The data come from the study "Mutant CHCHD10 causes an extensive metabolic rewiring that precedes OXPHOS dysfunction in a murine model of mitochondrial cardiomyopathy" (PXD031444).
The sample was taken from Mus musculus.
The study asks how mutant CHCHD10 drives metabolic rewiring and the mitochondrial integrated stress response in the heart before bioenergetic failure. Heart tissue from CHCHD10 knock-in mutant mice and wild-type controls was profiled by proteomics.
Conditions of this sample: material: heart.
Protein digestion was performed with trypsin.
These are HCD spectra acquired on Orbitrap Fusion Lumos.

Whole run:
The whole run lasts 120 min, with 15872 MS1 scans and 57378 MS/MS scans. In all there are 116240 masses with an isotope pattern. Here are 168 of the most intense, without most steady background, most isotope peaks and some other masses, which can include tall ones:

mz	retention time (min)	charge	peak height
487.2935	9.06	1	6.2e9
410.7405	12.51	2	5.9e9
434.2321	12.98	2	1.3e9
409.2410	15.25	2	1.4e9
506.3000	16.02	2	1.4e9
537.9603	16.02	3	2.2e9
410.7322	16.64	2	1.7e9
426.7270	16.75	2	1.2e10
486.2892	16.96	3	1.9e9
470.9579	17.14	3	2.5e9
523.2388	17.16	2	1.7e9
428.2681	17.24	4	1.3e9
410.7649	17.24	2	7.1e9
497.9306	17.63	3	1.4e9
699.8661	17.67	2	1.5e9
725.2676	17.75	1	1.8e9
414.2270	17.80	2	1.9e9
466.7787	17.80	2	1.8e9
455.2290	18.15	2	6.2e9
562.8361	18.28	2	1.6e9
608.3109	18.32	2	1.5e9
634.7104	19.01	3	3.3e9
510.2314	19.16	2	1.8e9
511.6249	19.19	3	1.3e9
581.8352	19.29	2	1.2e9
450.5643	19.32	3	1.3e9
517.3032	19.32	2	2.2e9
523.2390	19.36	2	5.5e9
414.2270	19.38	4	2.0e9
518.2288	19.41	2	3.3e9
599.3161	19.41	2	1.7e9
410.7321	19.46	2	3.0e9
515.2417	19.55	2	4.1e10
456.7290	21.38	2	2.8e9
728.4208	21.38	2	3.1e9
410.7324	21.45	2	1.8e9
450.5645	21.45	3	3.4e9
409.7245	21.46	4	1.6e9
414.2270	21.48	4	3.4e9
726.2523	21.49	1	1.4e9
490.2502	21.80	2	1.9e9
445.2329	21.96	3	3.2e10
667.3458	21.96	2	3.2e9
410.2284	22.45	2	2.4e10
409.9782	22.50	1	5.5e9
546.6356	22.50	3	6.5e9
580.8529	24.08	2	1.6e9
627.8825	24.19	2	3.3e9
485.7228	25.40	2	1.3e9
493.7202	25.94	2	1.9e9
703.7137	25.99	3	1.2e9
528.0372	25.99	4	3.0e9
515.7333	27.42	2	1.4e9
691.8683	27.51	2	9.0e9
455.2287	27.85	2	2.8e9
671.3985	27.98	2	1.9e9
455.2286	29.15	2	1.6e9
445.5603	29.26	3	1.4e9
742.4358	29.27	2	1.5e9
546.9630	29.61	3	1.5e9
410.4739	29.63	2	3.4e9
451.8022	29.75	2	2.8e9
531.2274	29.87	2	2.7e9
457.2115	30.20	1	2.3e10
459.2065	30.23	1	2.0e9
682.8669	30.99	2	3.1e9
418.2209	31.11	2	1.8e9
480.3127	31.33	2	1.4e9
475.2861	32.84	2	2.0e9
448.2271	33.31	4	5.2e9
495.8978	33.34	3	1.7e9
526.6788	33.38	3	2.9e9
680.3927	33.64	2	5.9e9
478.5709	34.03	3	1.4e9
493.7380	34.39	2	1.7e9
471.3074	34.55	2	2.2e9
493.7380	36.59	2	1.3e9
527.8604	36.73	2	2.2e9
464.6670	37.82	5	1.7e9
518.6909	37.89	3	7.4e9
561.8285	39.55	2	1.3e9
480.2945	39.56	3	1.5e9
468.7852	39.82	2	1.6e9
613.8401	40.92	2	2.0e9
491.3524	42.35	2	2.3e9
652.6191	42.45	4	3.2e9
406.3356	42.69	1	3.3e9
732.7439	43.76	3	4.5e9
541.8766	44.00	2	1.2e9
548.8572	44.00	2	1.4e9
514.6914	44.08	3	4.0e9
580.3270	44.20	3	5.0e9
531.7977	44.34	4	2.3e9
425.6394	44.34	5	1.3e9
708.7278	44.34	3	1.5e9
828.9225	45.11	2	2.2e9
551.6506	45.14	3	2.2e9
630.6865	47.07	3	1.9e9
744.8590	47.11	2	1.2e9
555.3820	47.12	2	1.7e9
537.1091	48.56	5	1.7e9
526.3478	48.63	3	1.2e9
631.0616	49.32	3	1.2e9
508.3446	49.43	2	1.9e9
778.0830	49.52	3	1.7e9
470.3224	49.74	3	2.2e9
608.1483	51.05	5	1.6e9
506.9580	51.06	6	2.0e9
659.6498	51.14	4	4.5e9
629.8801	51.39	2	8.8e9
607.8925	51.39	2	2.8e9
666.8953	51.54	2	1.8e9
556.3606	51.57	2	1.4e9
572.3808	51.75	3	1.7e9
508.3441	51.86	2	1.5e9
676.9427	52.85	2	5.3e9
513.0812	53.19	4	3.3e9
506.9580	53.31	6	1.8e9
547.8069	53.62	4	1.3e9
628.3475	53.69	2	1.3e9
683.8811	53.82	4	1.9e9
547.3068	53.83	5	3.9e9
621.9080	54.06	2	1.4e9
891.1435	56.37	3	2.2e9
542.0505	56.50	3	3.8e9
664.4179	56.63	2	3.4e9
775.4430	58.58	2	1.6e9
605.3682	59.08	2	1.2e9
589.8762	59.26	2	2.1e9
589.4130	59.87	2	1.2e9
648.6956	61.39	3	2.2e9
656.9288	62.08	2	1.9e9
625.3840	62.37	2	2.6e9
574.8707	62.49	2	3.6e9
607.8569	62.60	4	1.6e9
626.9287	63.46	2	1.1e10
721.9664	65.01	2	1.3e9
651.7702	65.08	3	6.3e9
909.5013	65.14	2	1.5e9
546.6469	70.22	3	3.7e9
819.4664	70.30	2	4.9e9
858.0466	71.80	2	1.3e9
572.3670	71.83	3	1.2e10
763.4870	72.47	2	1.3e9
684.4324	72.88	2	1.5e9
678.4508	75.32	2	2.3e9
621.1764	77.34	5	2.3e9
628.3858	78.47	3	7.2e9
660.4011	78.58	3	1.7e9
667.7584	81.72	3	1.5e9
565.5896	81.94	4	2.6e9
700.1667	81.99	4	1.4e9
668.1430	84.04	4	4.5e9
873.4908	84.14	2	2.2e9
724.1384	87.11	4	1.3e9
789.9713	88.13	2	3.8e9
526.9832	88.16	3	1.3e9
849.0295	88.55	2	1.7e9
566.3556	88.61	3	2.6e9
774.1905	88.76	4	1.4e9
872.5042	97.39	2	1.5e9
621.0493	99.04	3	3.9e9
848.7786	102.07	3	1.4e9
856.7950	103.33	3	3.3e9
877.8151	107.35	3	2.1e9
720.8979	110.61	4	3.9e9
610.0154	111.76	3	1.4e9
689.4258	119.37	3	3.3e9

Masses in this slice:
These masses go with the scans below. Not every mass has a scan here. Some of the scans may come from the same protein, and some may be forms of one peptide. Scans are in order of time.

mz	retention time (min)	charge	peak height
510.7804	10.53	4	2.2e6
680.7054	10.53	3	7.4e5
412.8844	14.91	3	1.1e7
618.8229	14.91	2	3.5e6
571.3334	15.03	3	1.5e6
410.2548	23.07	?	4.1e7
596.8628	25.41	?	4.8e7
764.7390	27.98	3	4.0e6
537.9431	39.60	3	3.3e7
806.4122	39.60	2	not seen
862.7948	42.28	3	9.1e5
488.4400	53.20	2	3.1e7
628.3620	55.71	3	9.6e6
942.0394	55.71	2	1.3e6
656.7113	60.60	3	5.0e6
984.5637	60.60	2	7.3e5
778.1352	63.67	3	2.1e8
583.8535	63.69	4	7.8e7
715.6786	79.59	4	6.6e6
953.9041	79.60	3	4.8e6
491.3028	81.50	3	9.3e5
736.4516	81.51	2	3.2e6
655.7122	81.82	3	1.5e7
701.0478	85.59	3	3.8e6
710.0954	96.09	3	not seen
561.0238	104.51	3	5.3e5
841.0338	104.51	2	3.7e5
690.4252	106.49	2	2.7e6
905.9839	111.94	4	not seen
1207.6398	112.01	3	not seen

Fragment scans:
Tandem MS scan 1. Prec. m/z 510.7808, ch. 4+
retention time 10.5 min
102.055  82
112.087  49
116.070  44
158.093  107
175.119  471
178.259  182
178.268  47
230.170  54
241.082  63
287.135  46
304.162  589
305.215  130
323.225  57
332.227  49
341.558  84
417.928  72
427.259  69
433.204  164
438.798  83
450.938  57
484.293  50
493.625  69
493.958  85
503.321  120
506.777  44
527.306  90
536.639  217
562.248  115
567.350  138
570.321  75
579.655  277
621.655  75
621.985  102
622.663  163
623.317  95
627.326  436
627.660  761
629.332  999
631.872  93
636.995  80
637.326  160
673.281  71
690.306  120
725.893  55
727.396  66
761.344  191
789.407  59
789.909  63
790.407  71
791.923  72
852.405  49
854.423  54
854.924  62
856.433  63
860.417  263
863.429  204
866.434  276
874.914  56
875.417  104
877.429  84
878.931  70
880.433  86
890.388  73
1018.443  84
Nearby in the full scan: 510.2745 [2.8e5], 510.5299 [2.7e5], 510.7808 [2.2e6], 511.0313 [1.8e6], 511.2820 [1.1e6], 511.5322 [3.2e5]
Explained peaks: [(102.055, "Imm-E"), (112.087, "Imm-R-NH3"), (158.093, "y1-NH3"), (175.119, "y1"), (287.135, "y2-NH3"), (304.162, "y2"), (305.215, "whole tag"), (341.558, "b3³⁺"), (427.259, "b5³⁺"), (433.204, "y3"), (438.798, "b2-NH3²⁺"), (450.938, "b6³⁺"), (493.625, "b7³⁺"), (493.958, "b7³⁺ iso1"), (503.321, "b3-NH3²⁺"), (536.639, "b8³⁺"), (562.248, "y4"), (567.350, "b4-NH3²⁺"), (579.655, "b9³⁺"), (622.663, "b10³⁺"), (631.872, "b5-NH3²⁺"), (673.281, "y5-NH3"), (690.306, "y5"), (761.344, "y6"), (890.388, "y7"), (1018.443, "y8")]
Ranked matches:
  [+304.2071]-RK[+304.2071]EQEAQEEER - 99%
Source protein: LIM domain only 7 (Lmo7, A0AAQ4VMW3)

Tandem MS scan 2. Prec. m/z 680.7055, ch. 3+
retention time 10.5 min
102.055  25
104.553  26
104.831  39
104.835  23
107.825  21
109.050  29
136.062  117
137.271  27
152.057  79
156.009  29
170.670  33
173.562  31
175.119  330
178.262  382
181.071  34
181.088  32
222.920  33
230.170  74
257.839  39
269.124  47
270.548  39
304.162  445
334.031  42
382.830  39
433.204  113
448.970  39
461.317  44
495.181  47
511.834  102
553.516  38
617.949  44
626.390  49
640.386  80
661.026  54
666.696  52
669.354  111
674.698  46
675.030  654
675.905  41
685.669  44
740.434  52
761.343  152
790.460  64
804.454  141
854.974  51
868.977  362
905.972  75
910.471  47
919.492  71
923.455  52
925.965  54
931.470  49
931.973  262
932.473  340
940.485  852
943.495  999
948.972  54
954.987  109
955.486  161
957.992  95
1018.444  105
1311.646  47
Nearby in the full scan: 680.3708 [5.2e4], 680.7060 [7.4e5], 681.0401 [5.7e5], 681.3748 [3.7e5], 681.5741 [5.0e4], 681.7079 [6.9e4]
Same neutral mass as scan 1, in a different charge state and at about the same time. Recurring here: that scan's y1, y2, y3, y6 and y8.
Explained peaks: [(102.055, "Imm-E"), (175.119, "y1"), (304.162, "y2"), (433.204, "y3"), (461.317, "b1"), (511.834, "b3²⁺"), (640.386, "b5²⁺"), (674.698, "parent-H2O³⁺"), (675.030, "parent-NH3³⁺"), (675.905, "b6²⁺"), (761.343, "y6"), (804.454, "b8²⁺"), (868.977, "b9²⁺"), (1018.444, "y8")]
Ranked matches:
  [+304.2071]-RK[+304.2071]EQEAQEEER - 99%
Source protein: LIM domain only 7 (Lmo7, A0AAQ4VMW3)

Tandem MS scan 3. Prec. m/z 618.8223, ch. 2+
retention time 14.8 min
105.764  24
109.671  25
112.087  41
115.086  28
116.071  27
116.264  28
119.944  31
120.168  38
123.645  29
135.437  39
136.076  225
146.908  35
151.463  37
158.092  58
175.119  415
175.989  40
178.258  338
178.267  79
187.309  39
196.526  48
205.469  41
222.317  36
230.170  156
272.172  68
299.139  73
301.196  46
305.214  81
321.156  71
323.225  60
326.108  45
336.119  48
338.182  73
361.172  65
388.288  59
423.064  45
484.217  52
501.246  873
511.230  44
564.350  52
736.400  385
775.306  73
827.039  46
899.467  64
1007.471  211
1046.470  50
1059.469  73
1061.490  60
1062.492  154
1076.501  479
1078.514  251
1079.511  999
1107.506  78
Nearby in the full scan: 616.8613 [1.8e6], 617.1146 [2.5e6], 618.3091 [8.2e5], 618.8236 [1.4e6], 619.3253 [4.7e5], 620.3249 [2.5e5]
Explained peaks: [(112.087, "Imm-R-NH3"), (136.076, "Imm-Y"), (158.092, "y1-NH3"), (175.119, "y1"), (305.214, "whole tag"), (321.156, "y2-NH3"), (336.119, "int GDY"), (338.182, "y2"), (484.217, "y3-NH3"), (501.246, "y3"), (564.350, "b2"), (736.400, "b4"), (899.467, "b5")]
Ranked matches:
  MK[+304.2071]GDYYR - 90%
Source protein: 14-3-3 protein gamma (Ywhag, P61982) (or a close relative)

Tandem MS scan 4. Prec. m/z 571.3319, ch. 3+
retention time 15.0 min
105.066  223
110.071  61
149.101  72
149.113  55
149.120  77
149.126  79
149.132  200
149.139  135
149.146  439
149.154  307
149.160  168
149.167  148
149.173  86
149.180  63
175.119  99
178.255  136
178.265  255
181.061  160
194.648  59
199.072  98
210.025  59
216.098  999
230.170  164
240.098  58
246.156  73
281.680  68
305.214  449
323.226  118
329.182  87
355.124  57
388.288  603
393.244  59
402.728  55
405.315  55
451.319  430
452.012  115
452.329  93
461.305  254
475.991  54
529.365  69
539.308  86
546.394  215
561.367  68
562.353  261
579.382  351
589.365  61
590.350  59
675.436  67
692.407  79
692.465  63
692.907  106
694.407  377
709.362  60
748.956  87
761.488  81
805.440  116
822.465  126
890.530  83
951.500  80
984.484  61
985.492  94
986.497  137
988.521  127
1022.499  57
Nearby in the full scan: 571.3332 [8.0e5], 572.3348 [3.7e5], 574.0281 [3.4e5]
Explained peaks: [(199.072, "b2-NH3"), (216.098, "b2"), (281.680, "y2-NH3²⁺"), (305.214, "whole tag"), (329.182, "b3"), (402.728, "y4-H2O²⁺"), (451.319, "y1"), (561.367, "y2-H2O"), (562.353, "y2-NH3"), (579.382, "y2"), (675.436, "int LK[+304.2071]E"), (692.407, "y6²⁺"), (692.907, "y6²⁺ iso1"), (694.407, "y3"), (748.956, "y7²⁺"), (761.488, "b4"), (805.440, "y4-NH3"), (822.465, "y4"), (890.530, "b5"), (951.500, "y5")]
Ranked matches:
  SQLK[+304.2071]EQDQK[+304.2071] - 99%
Source protein: LIM domain only 7 (Lmo7, A0AAQ4VMW3)

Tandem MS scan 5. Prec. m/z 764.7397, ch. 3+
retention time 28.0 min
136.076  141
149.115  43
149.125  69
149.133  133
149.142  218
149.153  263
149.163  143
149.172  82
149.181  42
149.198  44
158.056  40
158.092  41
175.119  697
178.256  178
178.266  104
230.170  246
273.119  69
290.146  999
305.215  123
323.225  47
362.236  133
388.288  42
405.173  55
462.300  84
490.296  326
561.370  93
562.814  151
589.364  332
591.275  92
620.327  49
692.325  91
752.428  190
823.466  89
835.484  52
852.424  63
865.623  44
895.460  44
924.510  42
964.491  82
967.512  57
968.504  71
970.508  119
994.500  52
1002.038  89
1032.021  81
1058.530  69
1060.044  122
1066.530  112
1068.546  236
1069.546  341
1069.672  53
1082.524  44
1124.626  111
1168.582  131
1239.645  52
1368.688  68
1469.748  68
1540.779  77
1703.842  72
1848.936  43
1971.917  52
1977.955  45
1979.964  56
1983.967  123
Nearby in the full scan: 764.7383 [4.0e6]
Explained peaks: [(136.076, "Imm-Y"), (158.092, "y1-NH3"), (175.119, "y1"), (273.119, "y2-NH3"), (290.146, "y2"), (305.215, "whole tag"), (362.236, "b1"), (405.173, "y3"), (462.300, "a2"), (490.296, "b2"), (561.370, "a3"), (562.814, "y7²⁺"), (589.364, "b3"), (591.275, "y5"), (620.327, "y8²⁺"), (692.325, "y6"), (752.428, "b4"), (823.466, "b5"), (852.424, "y12²⁺"), (924.510, "b6"), (1002.038, "b13²⁺"), (1124.626, "y7"), (1168.582, "b8"), (1239.645, "y8"), (1368.688, "y9"), (1469.748, "y10"), (1540.779, "y11"), (1703.842, "y12")]
Ranked matches:
  [+304.2071]-GQVYATEDK[+304.2071]TSVDDR - 99%
Source protein: Popeye domain-containing protein 1 (Popdc1, Q9ES83)

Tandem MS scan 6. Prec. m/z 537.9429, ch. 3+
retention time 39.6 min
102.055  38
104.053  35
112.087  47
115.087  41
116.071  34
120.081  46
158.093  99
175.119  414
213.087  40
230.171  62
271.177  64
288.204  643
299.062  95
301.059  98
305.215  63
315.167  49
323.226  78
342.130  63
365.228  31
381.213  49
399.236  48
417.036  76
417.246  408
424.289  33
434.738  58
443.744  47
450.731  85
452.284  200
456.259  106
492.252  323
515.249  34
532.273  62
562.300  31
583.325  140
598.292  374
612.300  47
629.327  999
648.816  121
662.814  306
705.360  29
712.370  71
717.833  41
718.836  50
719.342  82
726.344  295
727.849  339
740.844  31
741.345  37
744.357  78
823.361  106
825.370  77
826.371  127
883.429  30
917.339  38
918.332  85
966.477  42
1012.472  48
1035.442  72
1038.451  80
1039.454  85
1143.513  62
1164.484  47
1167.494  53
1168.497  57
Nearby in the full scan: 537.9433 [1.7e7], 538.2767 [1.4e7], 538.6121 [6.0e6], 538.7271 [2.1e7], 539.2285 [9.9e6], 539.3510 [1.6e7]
Explained peaks: [(102.055, "Imm-E"), (104.053, "Imm-M"), (112.087, "Imm-R-NH3"), (120.081, "Imm-F"), (158.093, "y1-NH3"), (175.119, "y1"), (213.087, "int DP"), (271.177, "y2-NH3"), (288.204, "y2"), (305.215, "whole tag"), (315.167, "y5²⁺"), (342.130, "int PDE"), (399.236, "y3-H2O"), (417.246, "y3"), (424.289, "a1"), (434.738, "b4²⁺"), (450.731, "y7²⁺"), (452.284, "b1"), (492.252, "b5²⁺"), (515.249, "y8²⁺"), (532.273, "y4"), (583.325, "b2"), (598.292, "b7²⁺"), (612.300, "y5-NH3"), (629.327, "y5"), (662.814, "b8²⁺"), (712.370, "b3"), (726.344, "y6-H2O"), (744.357, "y6"), (883.429, "y7-NH3"), (966.477, "b5-NH3"), (1012.472, "y8-NH3"), (1143.513, "y9-NH3")]
Ranked matches:
  [+304.2071]-FMERDPDELR - 99%
Source protein: Ubiquitin carboxyl-terminal hydrolase isozyme L3 (Uchl3, Q9JKB1) (or a close relative)

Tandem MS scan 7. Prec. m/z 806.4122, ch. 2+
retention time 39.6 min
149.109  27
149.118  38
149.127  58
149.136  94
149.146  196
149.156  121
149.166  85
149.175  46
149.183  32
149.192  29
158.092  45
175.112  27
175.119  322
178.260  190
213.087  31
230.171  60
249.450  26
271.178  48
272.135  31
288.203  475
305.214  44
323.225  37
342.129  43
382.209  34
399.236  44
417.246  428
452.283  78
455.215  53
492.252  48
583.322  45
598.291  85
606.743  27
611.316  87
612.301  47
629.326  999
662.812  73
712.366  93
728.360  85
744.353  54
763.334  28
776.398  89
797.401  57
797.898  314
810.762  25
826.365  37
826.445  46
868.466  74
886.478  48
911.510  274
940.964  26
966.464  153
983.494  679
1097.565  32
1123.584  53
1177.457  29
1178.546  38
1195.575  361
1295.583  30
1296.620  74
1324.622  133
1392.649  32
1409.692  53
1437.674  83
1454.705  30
The same neutral mass as scan 6, at another charge and at about the same time. Recurring here: scan 6's b5²⁺, b7²⁺, b8²⁺, y1, y2, y3, y5 and y6.
Explained peaks: [(158.092, "y1-NH3"), (175.119, "y1"), (213.087, "int DP"), (271.178, "y2-NH3"), (272.135, "int RD"), (288.203, "y2"), (305.214, "whole tag"), (342.129, "int PDE"), (399.236, "y3-H2O"), (417.246, "y3"), (452.283, "b1"), (455.215, "int PDEL"), (492.252, "b5²⁺"), (583.322, "b2"), (598.291, "b7²⁺"), (611.316, "y5-H2O"), (612.301, "y5-NH3"), (629.326, "y5"), (662.812, "b8²⁺"), (712.366, "b3"), (744.353, "y6"), (797.401, "parent-H2O²⁺"), (797.898, "parent-NH3²⁺"), (868.466, "b4"), (966.464, "b5-NH3"), (983.494, "b5"), (1178.546, "b7-NH3"), (1195.575, "b7"), (1296.620, "a8"), (1324.622, "b8")]
Ranked matches:
  [+304.2071]-FMERDPDELR - 99%
Source protein: Ubiquitin carboxyl-terminal hydrolase isozyme L3 (Uchl3, Q9JKB1) (or a close relative)

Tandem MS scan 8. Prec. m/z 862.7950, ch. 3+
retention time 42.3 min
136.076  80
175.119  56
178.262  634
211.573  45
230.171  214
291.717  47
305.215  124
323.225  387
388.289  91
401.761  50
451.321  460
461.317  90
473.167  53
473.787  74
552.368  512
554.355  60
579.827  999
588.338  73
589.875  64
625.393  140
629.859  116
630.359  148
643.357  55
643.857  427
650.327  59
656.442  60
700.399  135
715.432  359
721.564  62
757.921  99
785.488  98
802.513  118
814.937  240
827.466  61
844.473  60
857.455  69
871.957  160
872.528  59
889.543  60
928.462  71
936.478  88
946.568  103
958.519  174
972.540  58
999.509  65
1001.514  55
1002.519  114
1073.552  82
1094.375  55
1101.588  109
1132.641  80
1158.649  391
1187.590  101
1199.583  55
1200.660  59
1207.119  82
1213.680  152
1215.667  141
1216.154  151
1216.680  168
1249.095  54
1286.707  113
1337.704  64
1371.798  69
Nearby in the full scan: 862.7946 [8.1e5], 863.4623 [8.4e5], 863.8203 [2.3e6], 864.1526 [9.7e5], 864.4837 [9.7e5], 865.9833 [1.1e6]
Explained peaks: [(136.076, "Imm-Y"), (305.215, "whole tag"), (401.761, "b4²⁺"), (451.321, "y1"), (461.317, "b1"), (473.167, "int NDNE"), (473.787, "b6²⁺"), (552.368, "y2"), (579.827, "b8²⁺"), (643.857, "b9²⁺"), (656.442, "b3-NH3"), (700.399, "b10²⁺"), (715.432, "y3"), (785.488, "b4-NH3"), (802.513, "b4"), (814.937, "b12²⁺"), (844.473, "y4"), (871.957, "b13²⁺"), (889.543, "b5"), (936.478, "b14²⁺"), (946.568, "b6"), (958.519, "y5"), (1073.552, "y6"), (1158.649, "b8"), (1187.590, "y7"), (1286.707, "b9")]
Ranked matches:
  [+304.2071]-RVIESGPDQLNDNEYTK[+304.2071] - 99%
Source protein: [Pyruvate dehydrogenase [acetyl-transferring]]-phosphatase 1, mitochondrial (Pdp1, Q3UV70)

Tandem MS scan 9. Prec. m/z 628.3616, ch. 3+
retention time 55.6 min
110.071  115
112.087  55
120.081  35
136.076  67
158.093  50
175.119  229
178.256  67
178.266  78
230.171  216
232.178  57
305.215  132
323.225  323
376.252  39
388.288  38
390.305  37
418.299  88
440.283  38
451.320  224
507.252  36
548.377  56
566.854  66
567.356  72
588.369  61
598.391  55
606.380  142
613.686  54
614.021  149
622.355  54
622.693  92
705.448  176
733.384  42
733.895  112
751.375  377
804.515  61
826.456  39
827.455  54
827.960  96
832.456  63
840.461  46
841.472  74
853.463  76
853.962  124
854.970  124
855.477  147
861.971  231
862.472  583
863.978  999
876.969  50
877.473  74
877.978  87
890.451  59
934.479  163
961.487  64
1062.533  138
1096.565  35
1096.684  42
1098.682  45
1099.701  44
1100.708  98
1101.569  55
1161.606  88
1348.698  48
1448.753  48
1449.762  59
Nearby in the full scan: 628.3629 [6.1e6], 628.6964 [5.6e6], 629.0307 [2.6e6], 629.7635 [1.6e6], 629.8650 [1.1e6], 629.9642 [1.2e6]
Explained peaks: [(112.087, "Imm-R-NH3"), (120.081, "Imm-F"), (158.093, "y1-NH3"), (175.119, "y1"), (305.215, "whole tag"), (390.305, "a1"), (418.299, "b1"), (507.252, "y5"), (566.854, "b8²⁺"), (567.356, "b8²⁺ iso1"), (588.369, "b3-H2O"), (606.380, "b3"), (622.355, "parent-H2O³⁺"), (622.693, "parent-H2O³⁺ iso1"), (705.448, "b4"), (751.375, "y7"), (804.515, "b5"), (890.451, "y8-NH3"), (961.487, "y9-NH3"), (1062.533, "y10-NH3"), (1161.606, "y11-NH3"), (1448.753, "y14-NH3"), (1449.762, "y14-NH3 iso1")]
Ranked matches:
  [+304.2071]-LTSVVTARPFGTSSR - 99%
Source protein: LIM domain only 7 (Lmo7, A0AAQ4VMW3)

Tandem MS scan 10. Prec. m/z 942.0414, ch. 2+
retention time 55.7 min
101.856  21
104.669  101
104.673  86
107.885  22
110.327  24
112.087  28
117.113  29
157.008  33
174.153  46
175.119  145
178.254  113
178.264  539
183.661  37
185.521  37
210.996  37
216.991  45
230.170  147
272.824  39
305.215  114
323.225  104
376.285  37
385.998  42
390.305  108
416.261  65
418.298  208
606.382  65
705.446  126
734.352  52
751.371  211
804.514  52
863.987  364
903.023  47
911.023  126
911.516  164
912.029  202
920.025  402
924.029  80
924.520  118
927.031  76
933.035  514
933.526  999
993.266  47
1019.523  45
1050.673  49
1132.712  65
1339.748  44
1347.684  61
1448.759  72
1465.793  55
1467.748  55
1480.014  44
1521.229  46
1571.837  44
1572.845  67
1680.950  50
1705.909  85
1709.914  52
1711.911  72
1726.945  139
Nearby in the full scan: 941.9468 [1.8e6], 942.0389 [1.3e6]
The same neutral mass as scan 9, in a different charge state and at about the same time. The peaks in common include that scan's b1, b3, b4, b5, y1 and y7.
Explained peaks: [(112.087, "Imm-R-NH3"), (175.119, "y1"), (305.215, "whole tag"), (390.305, "a1"), (418.298, "b1"), (606.382, "b3"), (705.446, "b4"), (734.352, "y7-NH3"), (751.371, "y7"), (804.514, "b5"), (933.035, "parent-H2O²⁺"), (933.526, "parent-NH3²⁺"), (1132.712, "b8"), (1347.684, "y13-NH3"), (1448.759, "y14-NH3"), (1465.793, "y14")]
Ranked matches:
  [+304.2071]-LTSVVTARPFGTSSR - 90%
Source protein: LIM domain only 7 (Lmo7, A0AAQ4VMW3)

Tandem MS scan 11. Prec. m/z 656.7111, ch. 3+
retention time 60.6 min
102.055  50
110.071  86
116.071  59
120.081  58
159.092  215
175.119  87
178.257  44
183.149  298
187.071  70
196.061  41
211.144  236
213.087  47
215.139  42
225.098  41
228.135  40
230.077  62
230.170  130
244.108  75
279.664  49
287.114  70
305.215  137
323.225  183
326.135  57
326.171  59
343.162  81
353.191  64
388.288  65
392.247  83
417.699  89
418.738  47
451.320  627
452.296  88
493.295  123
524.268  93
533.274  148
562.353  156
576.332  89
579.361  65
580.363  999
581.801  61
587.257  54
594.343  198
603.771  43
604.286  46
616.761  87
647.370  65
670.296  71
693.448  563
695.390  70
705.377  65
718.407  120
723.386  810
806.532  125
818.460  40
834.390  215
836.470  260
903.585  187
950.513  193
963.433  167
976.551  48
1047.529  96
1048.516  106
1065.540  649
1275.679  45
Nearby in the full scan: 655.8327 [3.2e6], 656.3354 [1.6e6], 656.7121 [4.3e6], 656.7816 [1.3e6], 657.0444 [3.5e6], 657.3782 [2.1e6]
Explained peaks: [(102.055, "Imm-E"), (183.149, "int PL-CO"), (211.144, "int PL"), (213.087, "int DP"), (228.135, "int LN"), (230.077, "int ND"), (305.215, "whole tag"), (326.171, "int DPL"), (343.162, "int LND"), (392.247, "b1"), (451.320, "y1"), (452.296, "y5²⁺"), (493.295, "b2"), (562.353, "y2-H2O"), (576.332, "b3-H2O"), (580.363, "y2"), (594.343, "b3"), (693.448, "y3"), (695.390, "a4"), (705.377, "b4-H2O"), (723.386, "b4"), (806.532, "y4"), (818.460, "b5-H2O"), (836.470, "b5"), (903.585, "y5"), (950.513, "b6"), (1047.529, "b7-H2O"), (1048.516, "b7-NH3"), (1065.540, "b7"), (1275.679, "b9")]
Ranked matches:
  [+304.2071]-STTELNDPLIEK[+304.2071] - 99%
Source protein: LIM domain only 7 (Lmo7, A0AAQ4VMW3)

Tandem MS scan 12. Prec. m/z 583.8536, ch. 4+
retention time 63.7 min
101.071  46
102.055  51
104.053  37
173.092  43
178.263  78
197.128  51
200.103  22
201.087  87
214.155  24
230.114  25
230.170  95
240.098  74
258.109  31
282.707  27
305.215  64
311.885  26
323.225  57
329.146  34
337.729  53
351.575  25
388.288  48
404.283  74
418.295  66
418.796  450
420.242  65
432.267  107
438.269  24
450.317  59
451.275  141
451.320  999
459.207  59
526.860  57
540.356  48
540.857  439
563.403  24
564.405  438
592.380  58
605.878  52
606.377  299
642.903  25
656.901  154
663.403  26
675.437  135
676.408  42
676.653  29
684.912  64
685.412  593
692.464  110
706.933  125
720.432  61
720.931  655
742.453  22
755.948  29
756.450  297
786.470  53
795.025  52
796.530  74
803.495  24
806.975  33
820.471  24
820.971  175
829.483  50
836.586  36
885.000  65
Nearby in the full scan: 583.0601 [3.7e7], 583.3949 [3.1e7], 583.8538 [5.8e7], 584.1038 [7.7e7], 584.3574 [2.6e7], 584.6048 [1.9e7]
Explained peaks: [(101.071, "Imm-Q"), (102.055, "Imm-E"), (104.053, "Imm-M"), (173.092, "int AE-CO"), (200.103, "int GAA"), (201.087, "int AE"), (230.114, "int TGA"), (240.098, "int EQ-H2O"), (258.109, "int EQ"), (282.707, "y2²⁺"), (305.215, "whole tag"), (329.146, "int AEQ"), (404.283, "b1"), (418.796, "b2²⁺"), (451.320, "y1"), (540.857, "b4²⁺"), (564.405, "y2"), (606.377, "b5²⁺"), (656.901, "b6²⁺"), (675.437, "y3-NH3"), (676.408, "b7-H2O²⁺"), (685.412, "b7²⁺"), (692.464, "y3"), (720.931, "b8²⁺"), (756.450, "b9²⁺"), (803.495, "y4-H2O"), (820.971, "b10²⁺"), (836.586, "b2"), (885.000, "b11²⁺")]
Ranked matches:
  [+304.2071]-VK[+304.2071]PFMTGAAEQIK[+304.2071] - 99%
Source protein: Translationally-controlled tumor protein (Tpt1, P63028)

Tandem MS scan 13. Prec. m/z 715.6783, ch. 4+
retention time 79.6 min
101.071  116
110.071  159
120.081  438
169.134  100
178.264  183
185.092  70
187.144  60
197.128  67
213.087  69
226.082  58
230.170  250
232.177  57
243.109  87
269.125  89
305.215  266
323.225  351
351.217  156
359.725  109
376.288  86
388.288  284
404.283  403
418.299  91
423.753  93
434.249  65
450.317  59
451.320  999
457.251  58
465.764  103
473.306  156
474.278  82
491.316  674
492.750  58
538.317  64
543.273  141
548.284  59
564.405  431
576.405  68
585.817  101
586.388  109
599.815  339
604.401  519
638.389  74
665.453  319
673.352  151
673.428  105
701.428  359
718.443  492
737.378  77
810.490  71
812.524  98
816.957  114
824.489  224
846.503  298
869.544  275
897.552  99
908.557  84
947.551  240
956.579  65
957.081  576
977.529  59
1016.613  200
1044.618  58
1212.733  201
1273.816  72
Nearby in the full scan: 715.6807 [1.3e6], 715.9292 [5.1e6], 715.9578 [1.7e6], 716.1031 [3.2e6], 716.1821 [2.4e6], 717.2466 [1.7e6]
Explained peaks: [(101.071, "Imm-Q"), (120.081, "Imm-F"), (169.134, "int PV-CO"), (197.128, "int PV"), (243.109, "int NQ"), (269.125, "int PGN"), (305.215, "whole tag"), (376.288, "a1"), (404.283, "b1"), (451.320, "y1"), (473.306, "b2-H2O"), (491.316, "b2"), (548.284, "int PVFGF"), (564.405, "y2"), (576.405, "a3"), (586.388, "b3-H2O"), (604.401, "b3"), (638.389, "y12³⁺"), (665.453, "y3"), (701.428, "int PGNK[+304.2071]"), (718.443, "b4"), (812.524, "y4"), (824.489, "b10²⁺"), (846.503, "b5"), (869.544, "y5"), (897.552, "int PGNK[+304.2071]PV"), (908.557, "y11²⁺"), (947.551, "b6"), (957.081, "y12²⁺"), (1016.613, "y6"), (1212.733, "y8")]
Ranked matches:
  [+304.2071]-VSINQTPGNK[+304.2071]PVFGFTIK[+304.2071] - 99%
Source protein: LIM domain only 7 (Lmo7, A0AAQ4VMW3)

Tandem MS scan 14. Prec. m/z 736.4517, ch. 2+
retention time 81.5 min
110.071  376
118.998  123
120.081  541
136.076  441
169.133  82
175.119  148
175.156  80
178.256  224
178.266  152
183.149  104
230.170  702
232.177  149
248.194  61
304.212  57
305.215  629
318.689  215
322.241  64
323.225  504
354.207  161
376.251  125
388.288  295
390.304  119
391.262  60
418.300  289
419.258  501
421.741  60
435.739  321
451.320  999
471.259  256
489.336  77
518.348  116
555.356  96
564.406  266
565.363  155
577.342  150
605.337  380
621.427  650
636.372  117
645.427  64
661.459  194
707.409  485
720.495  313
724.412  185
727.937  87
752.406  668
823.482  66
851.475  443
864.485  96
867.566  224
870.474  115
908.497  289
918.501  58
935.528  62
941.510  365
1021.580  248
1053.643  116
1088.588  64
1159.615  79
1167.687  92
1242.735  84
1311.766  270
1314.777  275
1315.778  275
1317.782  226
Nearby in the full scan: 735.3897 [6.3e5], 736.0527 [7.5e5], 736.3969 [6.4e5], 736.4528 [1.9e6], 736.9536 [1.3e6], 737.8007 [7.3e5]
Explained peaks: [(120.081, "Imm-F"), (305.215, "whole tag"), (391.262, "a1"), (419.258, "b1"), (451.320, "y1"), (564.406, "y2"), (577.342, "a2"), (605.337, "b2"), (621.427, "y3"), (720.495, "y4"), (724.412, "a3"), (727.937, "parent-NH3²⁺"), (752.406, "b3"), (823.482, "a4"), (851.475, "b4"), (867.566, "y5"), (908.497, "b5"), (1021.580, "b6"), (1053.643, "y6")]
Ranked matches:
  [+304.2071]-NWFVGLK[+304.2071] - 99%
Source protein: Fibroblast growth factor 1 (Fgf1, P61148)

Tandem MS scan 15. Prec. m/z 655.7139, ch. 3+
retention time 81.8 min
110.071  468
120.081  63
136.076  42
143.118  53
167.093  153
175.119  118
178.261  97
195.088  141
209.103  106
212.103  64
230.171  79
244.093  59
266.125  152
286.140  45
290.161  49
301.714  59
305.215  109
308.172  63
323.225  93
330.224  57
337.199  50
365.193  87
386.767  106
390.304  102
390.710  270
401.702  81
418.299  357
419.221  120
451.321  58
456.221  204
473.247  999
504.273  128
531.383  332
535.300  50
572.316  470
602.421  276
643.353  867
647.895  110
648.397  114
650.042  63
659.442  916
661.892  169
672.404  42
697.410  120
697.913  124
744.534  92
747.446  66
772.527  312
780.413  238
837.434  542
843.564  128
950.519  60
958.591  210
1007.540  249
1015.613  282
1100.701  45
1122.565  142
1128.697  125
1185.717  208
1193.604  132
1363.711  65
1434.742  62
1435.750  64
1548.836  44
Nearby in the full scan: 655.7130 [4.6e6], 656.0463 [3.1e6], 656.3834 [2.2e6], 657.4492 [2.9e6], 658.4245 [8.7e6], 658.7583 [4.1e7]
Explained peaks: [(110.071, "Imm-H"), (167.093, "int GH-CO"), (175.119, "y1"), (195.088, "int GH"), (209.103, "int HA"), (212.103, "int PN"), (244.093, "int ADG"), (266.125, "int GHA"), (286.140, "int DGL"), (305.215, "whole tag"), (308.172, "int LGH"), (365.193, "int GLGH"), (390.304, "a1"), (390.710, "y7²⁺"), (418.299, "b1"), (419.221, "y8²⁺"), (456.221, "y4-NH3"), (473.247, "y4"), (504.273, "y10²⁺"), (531.383, "b2"), (572.316, "y5"), (602.421, "b3"), (643.353, "y6"), (650.042, "parent-NH3³⁺"), (659.442, "b4"), (661.892, "b11²⁺"), (697.410, "b12²⁺"), (697.913, "b12²⁺ iso1"), (744.534, "a5"), (772.527, "b5"), (780.413, "y7"), (837.434, "y8"), (843.564, "b6"), (950.519, "y9"), (958.591, "b7"), (1007.540, "y10"), (1015.613, "b8"), (1100.701, "a9"), (1122.565, "y11"), (1128.697, "b9"), (1185.717, "b10"), (1193.604, "y12"), (1363.711, "y14"), (1434.742, "y15"), (1435.750, "y15 iso1")]
Ranked matches:
  [+304.2071]-LLAGLADGLGHAVPNSR - 99%
Source protein: Large ribosomal subunit protein mL50 (Mrpl50, Q8VDT9)

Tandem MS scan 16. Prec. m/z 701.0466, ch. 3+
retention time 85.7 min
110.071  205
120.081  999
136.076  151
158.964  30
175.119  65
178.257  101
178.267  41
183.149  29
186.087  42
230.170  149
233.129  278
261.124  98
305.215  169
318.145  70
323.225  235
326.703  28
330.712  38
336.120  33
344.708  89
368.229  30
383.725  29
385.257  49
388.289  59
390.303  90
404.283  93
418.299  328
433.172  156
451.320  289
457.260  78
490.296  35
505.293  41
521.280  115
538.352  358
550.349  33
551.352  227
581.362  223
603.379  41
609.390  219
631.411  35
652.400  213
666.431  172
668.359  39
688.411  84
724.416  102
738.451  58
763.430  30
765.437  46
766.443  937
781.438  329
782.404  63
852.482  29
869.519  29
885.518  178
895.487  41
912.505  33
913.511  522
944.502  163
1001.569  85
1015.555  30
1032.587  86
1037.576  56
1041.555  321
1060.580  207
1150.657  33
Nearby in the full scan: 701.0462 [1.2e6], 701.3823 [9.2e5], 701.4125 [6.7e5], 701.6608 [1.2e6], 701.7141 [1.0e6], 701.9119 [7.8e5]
Explained peaks: [(120.081, "Imm-F"), (136.076, "Imm-Y"), (186.087, "int AN"), (233.129, "int PY-CO"), (261.124, "int PY"), (305.215, "whole tag"), (318.145, "int PYG"), (336.120, "int YGD"), (390.303, "a1"), (418.299, "b1"), (433.172, "int PYGD"), (451.320, "y1"), (521.280, "y7²⁺"), (538.352, "y2"), (581.362, "b2"), (609.390, "y3"), (652.400, "b3"), (724.416, "y4"), (738.451, "a4"), (763.430, "y5-H2O"), (766.443, "b4"), (781.438, "y5"), (885.518, "a5"), (913.511, "b5"), (944.502, "y6"), (1032.587, "a6"), (1041.555, "y7"), (1060.580, "b6")]
Ranked matches:
  [+304.2071]-IYANFFPYGDASK[+304.2071] - 99%
Source protein: Neuron-specific calcium-binding protein hippocalcin (Hpca, P84075) (or a close relative)

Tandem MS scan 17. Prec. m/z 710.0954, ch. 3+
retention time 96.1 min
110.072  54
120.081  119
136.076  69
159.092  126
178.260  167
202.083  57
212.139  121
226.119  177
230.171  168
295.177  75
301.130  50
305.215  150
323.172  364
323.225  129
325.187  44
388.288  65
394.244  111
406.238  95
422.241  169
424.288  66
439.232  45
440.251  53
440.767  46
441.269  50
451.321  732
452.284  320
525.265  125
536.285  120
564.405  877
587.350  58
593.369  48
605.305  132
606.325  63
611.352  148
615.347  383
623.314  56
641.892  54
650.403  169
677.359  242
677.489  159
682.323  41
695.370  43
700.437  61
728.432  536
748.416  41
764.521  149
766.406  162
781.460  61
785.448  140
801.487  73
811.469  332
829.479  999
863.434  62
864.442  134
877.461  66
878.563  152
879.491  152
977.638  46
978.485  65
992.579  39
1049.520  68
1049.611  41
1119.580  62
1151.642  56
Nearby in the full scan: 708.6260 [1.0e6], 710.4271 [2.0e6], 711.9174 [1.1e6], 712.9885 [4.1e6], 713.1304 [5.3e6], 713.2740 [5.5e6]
Explained peaks: [(120.081, "Imm-F"), (136.076, "Imm-Y"), (202.083, "int NS"), (226.119, "int PQ"), (305.215, "whole tag"), (323.172, "int PPQ"), (325.187, "int PQV"), (422.241, "int PPQV"), (424.288, "a1"), (439.232, "int PQVN"), (451.321, "y1"), (452.284, "b1"), (536.285, "int PPQVN"), (564.405, "y2"), (587.350, "a2"), (593.369, "y8-NH3²⁺"), (615.347, "b2"), (623.314, "int PPQVNS"), (641.892, "y9-NH3²⁺"), (650.403, "y9²⁺"), (677.489, "y3"), (700.437, "a3"), (728.432, "b3"), (764.521, "y4"), (801.487, "a4"), (811.469, "b4-H2O"), (829.479, "b4"), (878.563, "y5"), (977.638, "y6"), (1151.642, "b7")]
Ranked matches:
  [+304.2071]-FYLTPPQVNSILK[+304.2071] - 99%
Source protein: [Pyruvate dehydrogenase [acetyl-transferring]]-phosphatase 1, mitochondrial (Pdp1, Q3UV70)

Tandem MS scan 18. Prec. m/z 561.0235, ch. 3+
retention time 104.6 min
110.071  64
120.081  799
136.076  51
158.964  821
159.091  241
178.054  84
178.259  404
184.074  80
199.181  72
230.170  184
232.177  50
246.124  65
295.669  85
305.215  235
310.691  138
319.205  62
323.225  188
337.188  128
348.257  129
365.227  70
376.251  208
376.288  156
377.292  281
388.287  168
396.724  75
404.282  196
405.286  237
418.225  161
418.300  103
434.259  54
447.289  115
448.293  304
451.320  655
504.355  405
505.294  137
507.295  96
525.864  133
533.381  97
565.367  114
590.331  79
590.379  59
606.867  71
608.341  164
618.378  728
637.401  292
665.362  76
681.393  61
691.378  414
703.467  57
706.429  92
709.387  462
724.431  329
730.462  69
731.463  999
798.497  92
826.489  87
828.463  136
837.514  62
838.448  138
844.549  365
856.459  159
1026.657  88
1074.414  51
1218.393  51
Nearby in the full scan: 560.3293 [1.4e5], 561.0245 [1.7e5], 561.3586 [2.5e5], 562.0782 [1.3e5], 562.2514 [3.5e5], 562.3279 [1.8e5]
Explained peaks: [(159.091, "Imm-W"), (305.215, "whole tag"), (310.691, "y2-NH3²⁺"), (319.205, "y2²⁺"), (434.259, "b1"), (451.320, "y1"), (505.294, "b2"), (590.379, "a3"), (618.378, "b3"), (637.401, "y2"), (703.467, "a4"), (724.431, "y3"), (731.463, "b4"), (837.514, "y4"), (844.549, "b5"), (1026.657, "b7-H2O")]
Ranked matches:
  [+304.2071]-EALLLLSWK[+304.2071] - 99%
Source protein: Dipeptidyl peptidase 9 (Dpp9, Q8BVG4)

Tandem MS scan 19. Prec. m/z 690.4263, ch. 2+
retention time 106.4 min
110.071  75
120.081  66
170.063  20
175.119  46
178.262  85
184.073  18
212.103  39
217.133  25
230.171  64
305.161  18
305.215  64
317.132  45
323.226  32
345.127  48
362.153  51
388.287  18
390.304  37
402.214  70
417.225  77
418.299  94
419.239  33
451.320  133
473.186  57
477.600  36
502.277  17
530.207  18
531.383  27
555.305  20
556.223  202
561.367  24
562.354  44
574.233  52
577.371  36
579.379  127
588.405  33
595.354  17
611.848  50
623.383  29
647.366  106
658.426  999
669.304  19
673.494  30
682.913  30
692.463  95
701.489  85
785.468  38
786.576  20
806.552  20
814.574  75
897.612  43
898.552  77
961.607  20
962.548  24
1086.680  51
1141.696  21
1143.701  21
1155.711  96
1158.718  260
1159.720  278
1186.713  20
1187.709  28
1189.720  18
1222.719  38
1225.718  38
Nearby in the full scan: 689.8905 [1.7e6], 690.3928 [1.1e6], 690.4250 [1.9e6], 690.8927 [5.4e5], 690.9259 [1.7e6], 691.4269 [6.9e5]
Explained peaks: [(120.081, "Imm-F"), (175.119, "y1"), (305.161, "y2-NH3"), (305.215, "whole tag"), (390.304, "a1"), (402.214, "y3-NH3"), (418.299, "b1"), (419.239, "y3"), (502.277, "y4-CH4SO"), (531.383, "b2"), (588.405, "b3"), (658.426, "parent-CH4SO²⁺"), (673.494, "a4"), (701.489, "b4"), (785.468, "y7-CH4SO"), (786.576, "a5"), (814.574, "b5"), (897.612, "b6-CH4SO"), (898.552, "y8-CH4SO"), (961.607, "b6"), (962.548, "y8"), (1187.709, "b8-H2O")]
Ranked matches:
  [+304.2071]-LLGLLM[+15.9949]PFR - 90%
Source protein: [Pyruvate dehydrogenase [acetyl-transferring]]-phosphatase 1, mitochondrial (Pdp1, Q3UV70)

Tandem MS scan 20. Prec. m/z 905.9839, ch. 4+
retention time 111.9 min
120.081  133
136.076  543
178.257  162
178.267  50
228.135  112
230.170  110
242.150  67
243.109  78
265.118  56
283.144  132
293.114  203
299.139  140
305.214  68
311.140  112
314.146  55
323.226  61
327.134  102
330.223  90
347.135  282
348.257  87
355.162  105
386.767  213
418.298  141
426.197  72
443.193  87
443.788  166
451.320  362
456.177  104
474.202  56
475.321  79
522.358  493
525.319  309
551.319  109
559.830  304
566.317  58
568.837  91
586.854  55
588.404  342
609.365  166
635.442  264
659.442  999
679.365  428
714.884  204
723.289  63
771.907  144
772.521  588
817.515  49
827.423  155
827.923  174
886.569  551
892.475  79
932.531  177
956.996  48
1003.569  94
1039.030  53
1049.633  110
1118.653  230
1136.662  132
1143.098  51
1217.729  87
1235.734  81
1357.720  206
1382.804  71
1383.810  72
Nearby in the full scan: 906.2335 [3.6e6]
Explained peaks: [(120.081, "Imm-F"), (136.076, "Imm-Y"), (228.135, "int LN"), (242.150, "int IQ"), (243.109, "int QN"), (265.118, "int YE-CO"), (283.144, "int FY-CO"), (293.114, "int YE"), (299.139, "int YY-CO"), (305.214, "whole tag"), (311.140, "int FY"), (314.146, "int QNA"), (327.134, "int YY"), (355.162, "int PEQ"), (418.298, "b1"), (426.197, "int APEQ"), (451.320, "y1"), (456.177, "int YYE"), (474.202, "int FYY"), (475.321, "b2"), (522.358, "y2"), (566.317, "y7²⁺"), (588.404, "b3"), (635.442, "y3"), (659.442, "b4"), (679.365, "y9²⁺"), (714.884, "y10²⁺"), (723.289, "int PEQAC[+57.0215]H"), (771.907, "y11²⁺"), (772.521, "b5"), (827.423, "y12-NH3²⁺"), (827.923, "y12-NH3²⁺ iso1"), (886.569, "b6"), (892.475, "y13²⁺"), (932.531, "y5"), (956.996, "y14²⁺"), (1003.569, "y6"), (1049.633, "b7"), (1118.653, "b8-H2O"), (1136.662, "b8"), (1217.729, "b9-H2O"), (1235.734, "b9"), (1357.720, "y9"), (1382.804, "b10"), (1383.810, "b10 iso1")]
Ranked matches:
  [+304.2071]-LGLALNYSVFYYEIQNAPEQAC[+57.0215]HLAK[+304.2071] - 99%
Source protein: 14-3-3 protein gamma (Ywhag, P61982)

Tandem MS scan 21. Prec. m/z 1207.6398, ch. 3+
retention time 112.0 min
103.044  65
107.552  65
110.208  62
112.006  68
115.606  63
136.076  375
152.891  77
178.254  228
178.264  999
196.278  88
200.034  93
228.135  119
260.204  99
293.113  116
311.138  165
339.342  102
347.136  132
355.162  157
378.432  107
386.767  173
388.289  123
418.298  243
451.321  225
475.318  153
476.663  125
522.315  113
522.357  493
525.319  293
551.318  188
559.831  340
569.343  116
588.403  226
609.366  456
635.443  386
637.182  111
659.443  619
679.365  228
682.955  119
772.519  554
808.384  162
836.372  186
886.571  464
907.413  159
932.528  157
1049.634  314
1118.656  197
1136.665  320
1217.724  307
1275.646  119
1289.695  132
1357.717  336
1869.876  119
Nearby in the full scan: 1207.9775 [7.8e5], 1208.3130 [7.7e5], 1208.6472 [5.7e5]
The same neutral mass as scan 20, in a different charge state and at about the same time. Shared peaks include scan 20's b7, b8, y1, y2, y3, y5, y9 and y9²⁺.
Explained peaks: [(136.076, "Imm-Y"), (228.135, "int LN"), (293.113, "int YE"), (311.138, "int FY"), (355.162, "int PEQ"), (418.298, "b1"), (451.321, "y1"), (475.318, "b2"), (522.357, "y2"), (588.403, "b3"), (635.443, "y3"), (659.443, "b4"), (679.365, "y9²⁺"), (772.519, "b5"), (886.571, "b6"), (932.528, "y5"), (1049.634, "b7"), (1118.656, "b8-H2O"), (1136.665, "b8"), (1217.724, "b9-H2O"), (1357.717, "y9")]
Ranked matches:
  [+304.2071]-LGLALNYSVFYYEIQNAPEQAC[+57.0215]HLAK[+304.2071] - 99%
Source protein: 14-3-3 protein gamma (Ywhag, P61982)

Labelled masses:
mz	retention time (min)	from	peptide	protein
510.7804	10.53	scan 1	[+304.2071]-RK[+304.2071]EQEAQEEER	Lmo7
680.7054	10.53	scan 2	[+304.2071]-RK[+304.2071]EQEAQEEER	Lmo7
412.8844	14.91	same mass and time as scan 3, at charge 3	MK[+304.2071]GDYYR	Ywhag (or a close relative)
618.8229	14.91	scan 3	MK[+304.2071]GDYYR	Ywhag (or a close relative)
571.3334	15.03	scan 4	SQLK[+304.2071]EQDQK[+304.2071]	Lmo7
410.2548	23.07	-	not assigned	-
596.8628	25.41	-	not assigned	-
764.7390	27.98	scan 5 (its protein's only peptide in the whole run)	[+304.2071]-GQVYATEDK[+304.2071]TSVDDR	Popdc1 (rests on one peptide)
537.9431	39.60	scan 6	[+304.2071]-FMERDPDELR	Uchl3 (or a close relative)
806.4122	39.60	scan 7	[+304.2071]-FMERDPDELR	Uchl3 (or a close relative)
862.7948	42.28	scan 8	[+304.2071]-RVIESGPDQLNDNEYTK[+304.2071]	Pdp1
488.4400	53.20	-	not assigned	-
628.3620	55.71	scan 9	[+304.2071]-LTSVVTARPFGTSSR	Lmo7
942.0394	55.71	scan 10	[+304.2071]-LTSVVTARPFGTSSR	Lmo7
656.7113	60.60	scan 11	[+304.2071]-STTELNDPLIEK[+304.2071]	Lmo7
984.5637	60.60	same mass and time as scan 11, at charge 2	[+304.2071]-STTELNDPLIEK[+304.2071]	Lmo7
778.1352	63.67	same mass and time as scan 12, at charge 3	[+304.2071]-VK[+304.2071]PFMTGAAEQIK[+304.2071]	Tpt1
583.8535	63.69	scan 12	[+304.2071]-VK[+304.2071]PFMTGAAEQIK[+304.2071]	Tpt1
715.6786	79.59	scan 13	[+304.2071]-VSINQTPGNK[+304.2071]PVFGFTIK[+304.2071]	Lmo7
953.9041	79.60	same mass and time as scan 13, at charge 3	[+304.2071]-VSINQTPGNK[+304.2071]PVFGFTIK[+304.2071]	Lmo7
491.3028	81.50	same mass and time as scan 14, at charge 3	[+304.2071]-NWFVGLK[+304.2071]	Fgf1
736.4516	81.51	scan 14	[+304.2071]-NWFVGLK[+304.2071]	Fgf1
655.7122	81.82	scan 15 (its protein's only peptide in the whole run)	[+304.2071]-LLAGLADGLGHAVPNSR	Mrpl50 (rests on one peptide)
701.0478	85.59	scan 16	[+304.2071]-IYANFFPYGDASK[+304.2071]	Hpca (or a close relative)
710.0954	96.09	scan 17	[+304.2071]-FYLTPPQVNSILK[+304.2071]	Pdp1
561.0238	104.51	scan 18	[+304.2071]-EALLLLSWK[+304.2071]	Dpp9
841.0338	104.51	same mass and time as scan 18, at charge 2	[+304.2071]-EALLLLSWK[+304.2071]	Dpp9
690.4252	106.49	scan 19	[+304.2071]-LLGLLM[+15.9949]PFR	Pdp1
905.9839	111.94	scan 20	[+304.2071]-LGLALNYSVFYYEIQNAPEQAC[+57.0215]HLAK[+304.2071]	Ywhag
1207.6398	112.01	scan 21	[+304.2071]-LGLALNYSVFYYEIQNAPEQAC[+57.0215]HLAK[+304.2071]	Ywhag

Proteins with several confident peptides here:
- Scans 1, 2, 4, 9, 10, 11 and 13: 5 peptides of LIM domain only 7 (Lmo7, A0AAQ4VMW3). These scans cover residues 677-685, 903-917, 1037-1054, 1355-1365 and 1460-1471 of its 1713 residues.
- Scans 3, 20 and 21: 2 peptides of 14-3-3 protein gamma (Ywhag, P61982). These scans cover residues 126-132 and 173-198 of its 247 residues. 1 of the peptides could also come from a close relative.
- Scans 8, 17 and 19: 3 peptides of [Pyruvate dehydrogenase [acetyl-transferring]]-phosphatase 1, mitochondrial (Pdp1, Q3UV70). These scans cover residues 78-90, 343-351 and 367-383 of its 538 residues.